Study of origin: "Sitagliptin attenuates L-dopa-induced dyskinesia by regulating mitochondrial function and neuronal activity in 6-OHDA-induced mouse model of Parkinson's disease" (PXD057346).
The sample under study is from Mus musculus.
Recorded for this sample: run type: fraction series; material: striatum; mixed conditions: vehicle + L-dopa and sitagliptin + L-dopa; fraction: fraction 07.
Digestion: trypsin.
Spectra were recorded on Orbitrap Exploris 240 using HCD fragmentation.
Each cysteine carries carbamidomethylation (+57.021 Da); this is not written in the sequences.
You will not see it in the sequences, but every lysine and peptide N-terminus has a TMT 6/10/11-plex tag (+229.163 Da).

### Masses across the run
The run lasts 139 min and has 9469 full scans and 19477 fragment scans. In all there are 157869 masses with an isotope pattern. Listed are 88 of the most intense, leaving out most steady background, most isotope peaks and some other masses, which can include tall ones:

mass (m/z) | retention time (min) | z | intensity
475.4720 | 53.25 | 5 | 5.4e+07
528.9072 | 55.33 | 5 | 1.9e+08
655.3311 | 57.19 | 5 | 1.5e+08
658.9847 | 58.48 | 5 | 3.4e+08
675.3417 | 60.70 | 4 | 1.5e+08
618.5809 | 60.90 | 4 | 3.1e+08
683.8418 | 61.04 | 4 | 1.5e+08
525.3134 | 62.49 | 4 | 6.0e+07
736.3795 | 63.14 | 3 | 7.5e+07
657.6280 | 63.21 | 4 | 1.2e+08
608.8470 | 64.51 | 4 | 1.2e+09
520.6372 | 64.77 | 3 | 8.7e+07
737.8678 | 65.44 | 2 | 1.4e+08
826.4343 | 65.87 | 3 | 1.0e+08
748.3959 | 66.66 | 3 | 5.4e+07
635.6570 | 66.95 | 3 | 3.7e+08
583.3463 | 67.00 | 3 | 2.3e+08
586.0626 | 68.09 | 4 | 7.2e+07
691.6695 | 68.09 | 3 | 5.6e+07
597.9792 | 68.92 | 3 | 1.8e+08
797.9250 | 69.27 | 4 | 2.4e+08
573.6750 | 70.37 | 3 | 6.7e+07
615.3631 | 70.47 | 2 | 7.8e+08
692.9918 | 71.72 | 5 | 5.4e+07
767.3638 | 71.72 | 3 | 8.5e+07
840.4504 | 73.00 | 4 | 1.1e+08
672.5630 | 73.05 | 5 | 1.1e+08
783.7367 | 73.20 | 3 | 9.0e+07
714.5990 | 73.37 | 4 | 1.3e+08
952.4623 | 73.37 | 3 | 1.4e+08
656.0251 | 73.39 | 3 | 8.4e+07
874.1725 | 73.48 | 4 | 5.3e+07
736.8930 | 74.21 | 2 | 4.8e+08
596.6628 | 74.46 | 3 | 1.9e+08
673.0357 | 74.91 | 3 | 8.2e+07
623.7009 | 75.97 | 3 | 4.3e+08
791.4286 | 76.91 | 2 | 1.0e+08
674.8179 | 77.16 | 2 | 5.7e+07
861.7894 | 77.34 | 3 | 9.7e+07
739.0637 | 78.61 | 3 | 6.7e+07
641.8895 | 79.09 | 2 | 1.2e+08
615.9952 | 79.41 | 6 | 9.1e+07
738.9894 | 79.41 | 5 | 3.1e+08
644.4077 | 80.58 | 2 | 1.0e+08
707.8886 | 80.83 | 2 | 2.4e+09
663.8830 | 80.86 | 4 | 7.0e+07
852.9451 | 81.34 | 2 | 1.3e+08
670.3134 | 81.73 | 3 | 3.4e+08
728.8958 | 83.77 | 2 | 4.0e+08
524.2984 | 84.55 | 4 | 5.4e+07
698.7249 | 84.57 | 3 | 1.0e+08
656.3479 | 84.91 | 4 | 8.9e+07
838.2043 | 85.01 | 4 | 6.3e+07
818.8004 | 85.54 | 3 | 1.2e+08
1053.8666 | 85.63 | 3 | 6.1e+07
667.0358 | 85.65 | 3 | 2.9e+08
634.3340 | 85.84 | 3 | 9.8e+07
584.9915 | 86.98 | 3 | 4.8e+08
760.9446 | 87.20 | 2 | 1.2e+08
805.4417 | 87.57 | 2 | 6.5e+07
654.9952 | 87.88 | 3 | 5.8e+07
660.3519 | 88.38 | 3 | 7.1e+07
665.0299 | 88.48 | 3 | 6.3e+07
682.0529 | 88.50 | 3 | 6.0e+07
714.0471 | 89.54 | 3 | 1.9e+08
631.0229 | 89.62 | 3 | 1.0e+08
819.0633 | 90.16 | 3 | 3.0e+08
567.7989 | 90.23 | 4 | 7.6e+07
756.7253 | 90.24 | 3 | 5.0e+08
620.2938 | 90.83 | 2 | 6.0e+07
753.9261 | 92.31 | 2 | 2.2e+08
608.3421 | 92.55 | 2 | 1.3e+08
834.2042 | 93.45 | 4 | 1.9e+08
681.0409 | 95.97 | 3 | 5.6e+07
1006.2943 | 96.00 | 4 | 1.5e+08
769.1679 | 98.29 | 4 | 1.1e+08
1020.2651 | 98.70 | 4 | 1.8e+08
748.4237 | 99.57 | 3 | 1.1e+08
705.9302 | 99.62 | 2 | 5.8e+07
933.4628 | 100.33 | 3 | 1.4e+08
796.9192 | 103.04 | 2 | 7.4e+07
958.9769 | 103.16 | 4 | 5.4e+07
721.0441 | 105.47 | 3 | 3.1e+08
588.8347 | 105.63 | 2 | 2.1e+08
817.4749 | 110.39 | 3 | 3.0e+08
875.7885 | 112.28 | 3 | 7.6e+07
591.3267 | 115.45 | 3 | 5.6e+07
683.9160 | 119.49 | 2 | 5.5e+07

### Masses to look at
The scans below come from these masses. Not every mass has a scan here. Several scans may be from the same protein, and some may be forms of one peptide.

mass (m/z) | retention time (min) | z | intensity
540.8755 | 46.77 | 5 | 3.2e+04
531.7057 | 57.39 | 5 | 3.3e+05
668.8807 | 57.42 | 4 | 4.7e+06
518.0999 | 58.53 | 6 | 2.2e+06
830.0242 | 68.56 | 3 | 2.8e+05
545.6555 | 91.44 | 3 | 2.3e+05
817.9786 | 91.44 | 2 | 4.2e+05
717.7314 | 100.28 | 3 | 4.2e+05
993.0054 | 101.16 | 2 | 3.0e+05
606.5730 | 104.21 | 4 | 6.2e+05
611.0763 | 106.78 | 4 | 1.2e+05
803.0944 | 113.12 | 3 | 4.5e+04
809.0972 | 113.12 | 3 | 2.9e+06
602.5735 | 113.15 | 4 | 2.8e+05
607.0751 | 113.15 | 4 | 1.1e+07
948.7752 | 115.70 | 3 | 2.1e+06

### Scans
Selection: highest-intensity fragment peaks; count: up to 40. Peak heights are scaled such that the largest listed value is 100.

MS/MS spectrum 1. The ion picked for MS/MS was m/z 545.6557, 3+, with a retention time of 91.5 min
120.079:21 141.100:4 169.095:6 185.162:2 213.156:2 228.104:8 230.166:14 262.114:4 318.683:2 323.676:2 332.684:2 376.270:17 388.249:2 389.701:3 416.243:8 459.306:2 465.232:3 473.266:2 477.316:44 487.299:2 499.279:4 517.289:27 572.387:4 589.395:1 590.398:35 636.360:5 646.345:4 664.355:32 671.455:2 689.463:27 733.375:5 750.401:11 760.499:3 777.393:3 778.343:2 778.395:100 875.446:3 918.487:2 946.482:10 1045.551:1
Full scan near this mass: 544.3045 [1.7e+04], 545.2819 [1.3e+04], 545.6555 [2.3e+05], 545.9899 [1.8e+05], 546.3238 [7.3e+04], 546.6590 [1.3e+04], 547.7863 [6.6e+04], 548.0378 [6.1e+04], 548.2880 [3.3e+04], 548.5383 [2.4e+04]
Fragment annotation: 376.270: y1, 477.316: y2, 590.398: y3, 689.463: y4, 760.499: y5, 416.243: b1, 517.289: b2, 664.355: b3, 778.395: b4, 875.446: b5, 946.482: b6, 1045.551: b7, 459.306: y2-H2O, 572.387: y3-H2O, 671.455: y4-H2O, 499.279: b2-H2O, 646.345: b3-H2O, 388.249: a1, 636.360: a3, 750.401: a4, 918.487: a6, 141.100: internal-PA-CO, 169.095: internal-PA, 185.162: internal-VL-CO, 213.156: internal-VL, 262.114: internal-FN, 120.079: Imm-F, 230.166: cleaved tag
Proposed peptide: WTFNPAVLTK
Probability correct: 0.99
Source protein: E3 ubiquitin-protein ligase MIB1 (Mib1, Q80SY4)

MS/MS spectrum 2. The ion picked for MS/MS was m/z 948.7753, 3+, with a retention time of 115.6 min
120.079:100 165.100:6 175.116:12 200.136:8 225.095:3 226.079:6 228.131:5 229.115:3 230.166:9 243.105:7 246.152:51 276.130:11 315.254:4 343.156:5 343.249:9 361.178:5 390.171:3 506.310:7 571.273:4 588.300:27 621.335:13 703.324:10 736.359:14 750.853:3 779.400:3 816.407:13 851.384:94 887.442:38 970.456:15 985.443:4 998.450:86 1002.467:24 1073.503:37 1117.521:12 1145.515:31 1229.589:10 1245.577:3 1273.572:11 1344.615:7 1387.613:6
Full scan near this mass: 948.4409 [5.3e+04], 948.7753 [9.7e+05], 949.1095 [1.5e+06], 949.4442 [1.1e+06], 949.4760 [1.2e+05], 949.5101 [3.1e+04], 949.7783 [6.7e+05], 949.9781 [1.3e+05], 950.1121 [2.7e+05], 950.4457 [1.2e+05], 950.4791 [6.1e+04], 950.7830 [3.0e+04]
Fragment annotation: 175.116: y1, 246.152: y2, 361.178: y3, 588.300: y5, 703.324: y6, 816.407: y7, 887.442: y8, 1002.467: y9, 1073.503: y10, 1229.589: y12, 1344.615: y13, 343.249: b1, 506.310: b2, 621.335: b3, 736.359: b4, 851.384: b5, 998.450: b6, 1145.515: b7, 1273.572: b8, 1387.613: b9, 571.273: y5-NH3, 985.443: y9-NH3, 315.254: a1, 970.456: a6, 1117.521: a7, 1245.577: a8, 200.136: internal-NL-CO, 228.131: internal-NL, 229.115: internal-LD, 243.105: internal-QN, 276.130: internal-FQ, 343.156: internal-NLD, 390.171: internal-FQN, 120.079: Imm-F, 230.166: cleaved tag
Proposed peptide: IYDDDFFQNLDGVAN[Deamidated]ALDNIDAR
Probability correct: 0.99
Source protein: Ubiquitin-like modifier-activating enzyme 1 (Uba1, Q02053)

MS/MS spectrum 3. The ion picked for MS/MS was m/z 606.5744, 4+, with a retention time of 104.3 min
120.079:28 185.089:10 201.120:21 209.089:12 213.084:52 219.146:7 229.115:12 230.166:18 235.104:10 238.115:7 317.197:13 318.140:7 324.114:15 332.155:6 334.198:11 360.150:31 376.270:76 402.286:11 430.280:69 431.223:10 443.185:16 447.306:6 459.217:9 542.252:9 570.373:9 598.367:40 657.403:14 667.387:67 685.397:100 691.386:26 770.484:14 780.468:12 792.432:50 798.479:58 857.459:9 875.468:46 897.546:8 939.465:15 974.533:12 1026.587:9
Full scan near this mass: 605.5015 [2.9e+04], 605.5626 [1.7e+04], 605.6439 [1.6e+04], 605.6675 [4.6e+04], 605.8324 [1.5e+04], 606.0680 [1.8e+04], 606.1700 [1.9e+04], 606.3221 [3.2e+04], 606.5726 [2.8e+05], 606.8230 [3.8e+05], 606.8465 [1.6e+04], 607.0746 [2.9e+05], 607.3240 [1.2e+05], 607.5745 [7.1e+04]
Fragment annotation: 376.270: y1, 447.306: y2, 691.386: y4, 792.432: y5, 939.465: y6, 317.197: b1, 430.280: b2, 598.367: b4, 685.397: b5, 798.479: b6, 897.546: b7, 1026.587: b8, 875.468: y6-CH4SO, 974.533: y7-CH4SO, 667.387: b5-H2O, 780.468: b6-H2O, 402.286: a2, 570.373: a4, 657.403: a5, 770.484: a6, 185.089: internal-PD-CO, 201.120: internal-SL, 213.084: internal-PD, 229.115: internal-VE, 360.150: internal-PDF, 459.217: internal-PDFV, 120.079: Imm-F, 230.166: cleaved tag
Proposed peptide: SLPASLVEPDFVM[Oxidation]TD[Dehydrated]FAK
Probability correct: 0.80
Other candidates: SLPASLVEPDFVM[Oxidation]T[Dehydrated]DFAK, 0.05; another sequence or form, 0.15
Source protein: Ubiquitin-like modifier-activating enzyme 1 (Uba1, Q02053)

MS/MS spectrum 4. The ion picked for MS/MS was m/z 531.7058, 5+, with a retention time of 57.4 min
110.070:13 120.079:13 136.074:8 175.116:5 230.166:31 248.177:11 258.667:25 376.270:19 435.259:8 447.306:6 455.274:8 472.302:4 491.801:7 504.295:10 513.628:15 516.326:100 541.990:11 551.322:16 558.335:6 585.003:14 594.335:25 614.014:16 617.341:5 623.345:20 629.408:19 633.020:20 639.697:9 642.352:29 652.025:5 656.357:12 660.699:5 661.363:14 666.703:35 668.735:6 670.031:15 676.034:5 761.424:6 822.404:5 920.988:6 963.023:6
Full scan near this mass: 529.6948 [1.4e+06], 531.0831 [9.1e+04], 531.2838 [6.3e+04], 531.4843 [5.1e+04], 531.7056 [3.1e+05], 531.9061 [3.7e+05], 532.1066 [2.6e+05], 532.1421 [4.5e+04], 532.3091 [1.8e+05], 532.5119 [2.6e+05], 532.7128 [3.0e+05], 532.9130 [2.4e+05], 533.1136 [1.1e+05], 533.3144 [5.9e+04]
Fragment annotation: 376.270: y1, 516.326: y3, 258.667: y3++, 629.408: y4, 513.628: b8+++, 551.322: b9+++, 594.335: b10+++, 623.345: b11+++, 963.023: b12++, 642.352: b12+++, 676.034: b13+++, 656.357: b6-NH3++, 761.424: b8-NH3++, 136.074: Imm-Y, 230.166: cleaved tag
Proposed peptide: CVYYRKPLLESGTLGT[Dehydrated]K
Probability correct: 0.90
Source protein: Ubiquitin-like modifier-activating enzyme 1 (Uba1, Q02053) (or a close relative)

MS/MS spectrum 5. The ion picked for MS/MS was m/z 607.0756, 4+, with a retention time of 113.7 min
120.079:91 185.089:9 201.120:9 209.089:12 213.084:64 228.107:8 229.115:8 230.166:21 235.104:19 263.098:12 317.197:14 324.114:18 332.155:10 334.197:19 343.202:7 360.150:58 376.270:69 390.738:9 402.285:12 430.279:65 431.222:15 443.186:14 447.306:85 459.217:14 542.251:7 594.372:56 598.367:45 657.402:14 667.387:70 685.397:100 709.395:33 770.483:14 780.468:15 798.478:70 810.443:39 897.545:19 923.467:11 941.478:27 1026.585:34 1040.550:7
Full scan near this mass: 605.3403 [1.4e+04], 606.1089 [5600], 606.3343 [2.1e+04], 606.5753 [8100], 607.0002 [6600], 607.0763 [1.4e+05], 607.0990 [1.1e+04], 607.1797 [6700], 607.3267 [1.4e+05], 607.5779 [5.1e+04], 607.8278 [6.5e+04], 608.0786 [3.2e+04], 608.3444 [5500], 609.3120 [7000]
Fragment annotation: 376.270: y1, 447.306: y2, 594.372: y3, 709.395: y4, 810.443: y5, 941.478: y6, 1040.550: y7, 317.197: b1, 430.279: b2, 598.367: b4, 685.397: b5, 798.478: b6, 897.545: b7, 1026.585: b8, 923.467: y6-H2O, 667.387: b5-H2O, 780.468: b6-H2O, 402.285: a2, 657.402: a5, 770.483: a6, 185.089: internal-PD-CO, 201.120: internal-SL, 213.084: internal-PD, 229.115: internal-VE, 235.104: internal-DF-CO, 263.098: internal-DF, 360.150: internal-PDF, 459.217: internal-PDFV, 120.079: Imm-F, 230.166: cleaved tag
Proposed peptide: SLPASLVEPDFVMTDFAK
Probability correct: 0.99
Source protein: Ubiquitin-like modifier-activating enzyme 1 (Uba1, Q02053)

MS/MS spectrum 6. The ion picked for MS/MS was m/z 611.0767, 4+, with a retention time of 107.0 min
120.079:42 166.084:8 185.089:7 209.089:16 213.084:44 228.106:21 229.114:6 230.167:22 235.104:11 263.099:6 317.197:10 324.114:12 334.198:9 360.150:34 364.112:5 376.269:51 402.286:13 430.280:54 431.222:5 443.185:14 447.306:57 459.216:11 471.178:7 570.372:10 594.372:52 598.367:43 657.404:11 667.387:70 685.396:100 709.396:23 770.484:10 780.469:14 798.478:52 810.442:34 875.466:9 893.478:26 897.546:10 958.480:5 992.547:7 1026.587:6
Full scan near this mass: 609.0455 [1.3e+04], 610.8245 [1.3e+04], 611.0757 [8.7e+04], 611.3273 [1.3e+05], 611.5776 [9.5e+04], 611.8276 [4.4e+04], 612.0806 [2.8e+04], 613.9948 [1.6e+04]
Against scan 5, the neutral mass is about 16.00 Da heavier. Shared peaks include that scan's b6, b7, b8, y1, y2, y3, y4 and y5.
Fragment annotation: 376.269: y1, 447.306: y2, 594.372: y3, 709.396: y4, 810.442: y5, 317.197: b1, 430.280: b2, 598.367: b4, 685.396: b5, 798.478: b6, 897.546: b7, 1026.587: b8, 893.478: y6-CH4SO, 992.547: y7-CH4SO, 667.387: b5-H2O, 780.469: b6-H2O, 402.286: a2, 570.372: a4, 657.404: a5, 770.484: a6, 185.089: internal-PD-CO, 213.084: internal-PD, 229.114: internal-VE, 235.104: internal-DF-CO, 263.099: internal-DF, 360.150: internal-PDF, 364.112: internal-M[Oxidation]TD, 459.216: internal-PDFV, 120.079: Imm-F, 230.167: cleaved tag
Proposed peptide: SLPASLVEPDFVM[Oxidation]TDFAK
Probability correct: 0.90
Source protein: Ubiquitin-like modifier-activating enzyme 1 (Uba1, Q02053)

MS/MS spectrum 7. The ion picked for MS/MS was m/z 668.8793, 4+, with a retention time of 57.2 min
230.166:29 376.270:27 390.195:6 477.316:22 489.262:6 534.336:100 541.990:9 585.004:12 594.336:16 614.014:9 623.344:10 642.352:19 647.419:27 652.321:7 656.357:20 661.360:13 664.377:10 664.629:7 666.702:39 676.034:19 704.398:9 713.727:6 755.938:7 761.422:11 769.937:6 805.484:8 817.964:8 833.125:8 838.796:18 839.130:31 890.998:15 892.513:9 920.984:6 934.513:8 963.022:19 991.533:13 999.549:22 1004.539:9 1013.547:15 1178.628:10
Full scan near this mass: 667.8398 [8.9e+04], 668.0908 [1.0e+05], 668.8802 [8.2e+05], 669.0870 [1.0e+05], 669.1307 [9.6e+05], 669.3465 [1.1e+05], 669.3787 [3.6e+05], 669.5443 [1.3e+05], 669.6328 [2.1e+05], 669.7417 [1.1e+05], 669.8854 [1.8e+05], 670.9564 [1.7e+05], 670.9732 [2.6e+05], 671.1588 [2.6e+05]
Compared with scan 4, this peptide measures about 18.00 Da heavier. Shared peaks include that scan's b10+++, b11+++, b12++, b12+++, b13+++ and y1. Moved by the same mass: that scan's y4 to 647.419.
Fragment annotation: 376.270: y1, 477.316: y2, 534.336: y3, 647.419: y4, 805.484: y6, 892.513: y7, 390.195: b1, 489.262: b2, 652.321: b3, 769.937: b8++, 890.998: b10++, 594.336: b10+++, 934.513: b11++, 623.344: b11+++, 963.022: b12++, 642.352: b12+++, 1013.547: b13++, 676.034: b13+++, 713.727: b14+++, 1004.539: y8-NH3, 656.357: b6-NH3++, 704.398: b7-H2O++, 761.422: b8-NH3++, 817.964: b9-NH3++, 664.377: parent-H2O++++, 664.629: parent-NH3++++, 230.166: cleaved tag
Proposed peptide: CVYYRKPLLESGTLGTK
Probability correct: 0.99
Source protein: Ubiquitin-like modifier-activating enzyme 1 (Uba1, Q02053) (or a close relative)

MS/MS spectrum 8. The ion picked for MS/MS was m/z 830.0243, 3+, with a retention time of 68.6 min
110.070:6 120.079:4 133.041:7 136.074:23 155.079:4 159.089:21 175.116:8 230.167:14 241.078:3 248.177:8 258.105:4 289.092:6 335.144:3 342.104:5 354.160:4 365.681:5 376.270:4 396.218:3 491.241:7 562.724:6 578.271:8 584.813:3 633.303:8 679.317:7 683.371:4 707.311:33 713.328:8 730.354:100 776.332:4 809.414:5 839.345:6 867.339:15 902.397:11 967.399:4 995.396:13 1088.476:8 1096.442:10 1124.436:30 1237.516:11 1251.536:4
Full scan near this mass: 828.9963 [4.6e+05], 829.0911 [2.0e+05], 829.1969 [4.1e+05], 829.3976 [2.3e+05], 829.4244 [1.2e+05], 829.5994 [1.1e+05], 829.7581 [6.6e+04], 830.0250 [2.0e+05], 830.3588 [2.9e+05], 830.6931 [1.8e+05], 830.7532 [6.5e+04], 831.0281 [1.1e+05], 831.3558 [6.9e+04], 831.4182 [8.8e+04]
Fragment annotation: 175.116: y1, 335.144: y2, 633.303: y5, 730.354: y6, 365.681: y6++, 902.397: y8, 1088.476: y9, 1251.536: y10, 491.241: b2, 578.271: b3, 707.311: b4, 867.339: b5, 995.396: b6, 1124.436: b7, 1237.516: b8, 713.328: y6-NH3, 679.317: a4, 839.345: a5, 967.399: a6, 1096.442: a7, 155.079: internal-PG, 258.105: internal-QE, 289.092: internal-CQ, 396.218: internal-PGLQ, 133.041: Imm-C(cam), 136.074: Imm-Y, 159.089: Imm-W, 230.167: cleaved tag
Proposed peptide: TCSECQELYWGDPGLQCR
Probability correct: 0.99
Source protein: Laminin subunit beta-2 (Lamb2, Q61292)

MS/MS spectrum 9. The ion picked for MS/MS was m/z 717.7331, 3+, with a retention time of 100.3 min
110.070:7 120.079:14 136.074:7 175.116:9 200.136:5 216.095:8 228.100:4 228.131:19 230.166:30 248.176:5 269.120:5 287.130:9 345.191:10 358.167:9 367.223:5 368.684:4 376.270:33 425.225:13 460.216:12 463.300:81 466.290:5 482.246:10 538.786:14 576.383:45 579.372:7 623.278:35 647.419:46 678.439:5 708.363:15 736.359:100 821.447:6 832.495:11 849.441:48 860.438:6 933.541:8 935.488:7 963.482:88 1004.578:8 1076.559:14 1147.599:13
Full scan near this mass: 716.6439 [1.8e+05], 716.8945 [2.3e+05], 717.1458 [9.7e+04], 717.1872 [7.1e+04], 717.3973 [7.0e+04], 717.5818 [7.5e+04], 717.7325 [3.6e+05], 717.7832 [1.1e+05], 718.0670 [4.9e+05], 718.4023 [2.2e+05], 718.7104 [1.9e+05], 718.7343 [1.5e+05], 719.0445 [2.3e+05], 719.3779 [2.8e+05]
Fragment annotation: 376.270: y1, 463.300: y2, 576.383: y3, 647.419: y4, 832.495: y6, 933.541: y7, 1004.578: y8, 345.191: b1, 460.216: b2, 623.278: b3, 736.359: b4, 849.441: b5, 963.482: b6, 1076.559: b7, 1147.599: b8, 708.363: a4, 821.447: a5, 935.488: a6, 200.136: internal-LN-CO, 216.095: internal-TN, 228.131: internal-LN, 269.120: internal-ATN-H2O, 287.130: internal-ATN, 358.167: internal-AATN, 136.074: Imm-Y, 230.166: cleaved tag
Proposed peptide: N[Deamidated]DYLLNLAATNAAISK
Probability correct: 0.99
Source protein: SLIT-ROBO Rho GTPase-activating protein 3 (Srgap3, Q812A2)

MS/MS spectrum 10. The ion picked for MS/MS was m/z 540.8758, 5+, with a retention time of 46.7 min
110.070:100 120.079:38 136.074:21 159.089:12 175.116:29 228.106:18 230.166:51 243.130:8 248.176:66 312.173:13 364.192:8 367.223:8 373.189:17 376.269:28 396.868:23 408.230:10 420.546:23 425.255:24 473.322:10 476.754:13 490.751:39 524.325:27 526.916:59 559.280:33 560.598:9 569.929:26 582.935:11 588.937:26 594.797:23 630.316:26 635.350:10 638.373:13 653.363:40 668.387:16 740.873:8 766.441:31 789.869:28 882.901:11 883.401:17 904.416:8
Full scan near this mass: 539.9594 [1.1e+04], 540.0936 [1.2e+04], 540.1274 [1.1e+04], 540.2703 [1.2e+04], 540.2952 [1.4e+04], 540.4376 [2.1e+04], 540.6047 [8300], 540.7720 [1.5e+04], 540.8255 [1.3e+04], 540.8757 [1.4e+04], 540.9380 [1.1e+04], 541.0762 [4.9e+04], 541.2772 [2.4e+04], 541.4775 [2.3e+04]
Fragment annotation: 175.116: y1, 312.173: y2, 425.255: y3, 524.325: y4, 653.363: y5, 766.441: y6, 490.751: b7++, 559.280: b8++, 373.189: b8+++, 594.797: b9++, 396.868: b9+++, 630.316: b10++, 420.546: b10+++, 789.869: b13++, 526.916: b13+++, 569.929: b14+++, 882.901: b15++, 588.937: b15+++, 408.230: y3-NH3, 635.350: y5-H2O, 243.130: internal-IE, 110.070: Imm-H, 120.079: Imm-F, 230.166: cleaved tag, 883.401: b15++ isotope
Proposed peptide: DGDRAVHHAAFGDEGAVIEVLHR
Probability correct: 0.99
Source protein: E3 ubiquitin-protein ligase MIB1 (Mib1, Q80SY4)

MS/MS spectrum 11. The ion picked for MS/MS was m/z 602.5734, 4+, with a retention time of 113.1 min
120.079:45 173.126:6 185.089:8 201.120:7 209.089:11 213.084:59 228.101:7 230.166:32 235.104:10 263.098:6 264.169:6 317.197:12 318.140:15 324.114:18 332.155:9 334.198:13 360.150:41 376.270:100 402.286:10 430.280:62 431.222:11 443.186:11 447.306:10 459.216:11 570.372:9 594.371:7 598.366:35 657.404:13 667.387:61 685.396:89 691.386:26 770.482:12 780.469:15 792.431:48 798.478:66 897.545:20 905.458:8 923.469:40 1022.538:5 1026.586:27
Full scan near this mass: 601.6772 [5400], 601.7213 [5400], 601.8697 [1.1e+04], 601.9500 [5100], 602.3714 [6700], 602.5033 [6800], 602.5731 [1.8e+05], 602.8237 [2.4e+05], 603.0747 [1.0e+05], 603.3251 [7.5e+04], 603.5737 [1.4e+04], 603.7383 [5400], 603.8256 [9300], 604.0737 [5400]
Relative to scan 5, this peptide measures about 18.01 Da lighter. The peaks in common include that scan's b4, b5, b6, b7, b8, y1, y2 and y3. Moved by the same mass: that scan's y4 to 691.386, y5 to 792.431, y6 to 923.469, y7 to 1022.538.
Fragment annotation: 376.270: y1, 447.306: y2, 594.371: y3, 691.386: y4, 792.431: y5, 923.469: y6, 1022.538: y7, 905.458: y14++, 317.197: b1, 430.280: b2, 598.366: b4, 685.396: b5, 798.478: b6, 897.545: b7, 1026.586: b8, 667.387: b5-H2O, 780.469: b6-H2O, 402.286: a2, 570.372: a4, 657.404: a5, 770.482: a6, 173.126: internal-SL-CO, 185.089: internal-PD-CO, 201.120: internal-SL, 213.084: internal-PD, 235.104: internal-DF-CO, 263.098: internal-DF, 332.155: internal-VMT, 360.150: internal-PDF, 459.216: internal-PDFV, 120.079: Imm-F, 230.166: cleaved tag
Proposed peptide: SLPASLVEPDFVMTD[Dehydrated]FAK
Probability correct: 0.85
Other candidates: SLPASLVEPDFVMT[Dehydrated]DFAK, 0.05
Source protein: Ubiquitin-like modifier-activating enzyme 1 (Uba1, Q02053)

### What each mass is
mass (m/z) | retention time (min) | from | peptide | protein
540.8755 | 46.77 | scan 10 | DGDRAVHHAAFGDEGAVIEVLHR | Mib1
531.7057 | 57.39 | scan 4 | CVYYRKPLLESGTLGT[Dehydrated]K | Uba1 (or a close relative)
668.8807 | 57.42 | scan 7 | CVYYRKPLLESGTLGTK | Uba1 (or a close relative)
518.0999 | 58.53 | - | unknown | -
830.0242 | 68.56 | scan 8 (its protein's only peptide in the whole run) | TCSECQELYWGDPGLQCR | Lamb2 (rests on one peptide)
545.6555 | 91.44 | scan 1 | WTFNPAVLTK | Mib1
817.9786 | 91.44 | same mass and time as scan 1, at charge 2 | WTFNPAVLTK | Mib1
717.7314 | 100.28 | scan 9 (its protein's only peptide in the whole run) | N[Deamidated]DYLLNLAATNAAISK | Srgap3 (rests on one peptide)
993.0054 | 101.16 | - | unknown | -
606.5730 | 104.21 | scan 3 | SLPASLVEPDFVM[Oxidation]TD[Dehydrated]FAK (site uncertain) | Uba1
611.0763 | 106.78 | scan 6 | SLPASLVEPDFVM[Oxidation]TDFAK | Uba1
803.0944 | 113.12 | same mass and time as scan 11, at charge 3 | SLPASLVEPDFVMTD[Dehydrated]FAK (site uncertain) | Uba1
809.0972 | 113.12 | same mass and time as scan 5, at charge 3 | SLPASLVEPDFVMTDFAK | Uba1
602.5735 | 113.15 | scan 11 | SLPASLVEPDFVMTD[Dehydrated]FAK (site uncertain) | Uba1
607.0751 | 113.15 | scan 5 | SLPASLVEPDFVMTDFAK | Uba1
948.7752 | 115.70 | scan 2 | IYDDDFFQNLDGVAN[Deamidated]ALDNIDAR | Uba1

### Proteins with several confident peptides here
- Scans 1 and 10: 2 peptides of E3 ubiquitin-protein ligase MIB1 (Mib1, Q80SY4). These scans cover residues 304-313 and 496-518 of its 1006 residues.
- Scans 2, 3, 4, 5, 6, 7 and 11: 3 peptides of Ubiquitin-like modifier-activating enzyme 1 (Uba1, Q02053). These scans cover residues 305-322, 559-581 and 588-604 of its 1058 residues. 1 of the peptides could also come from a close relative.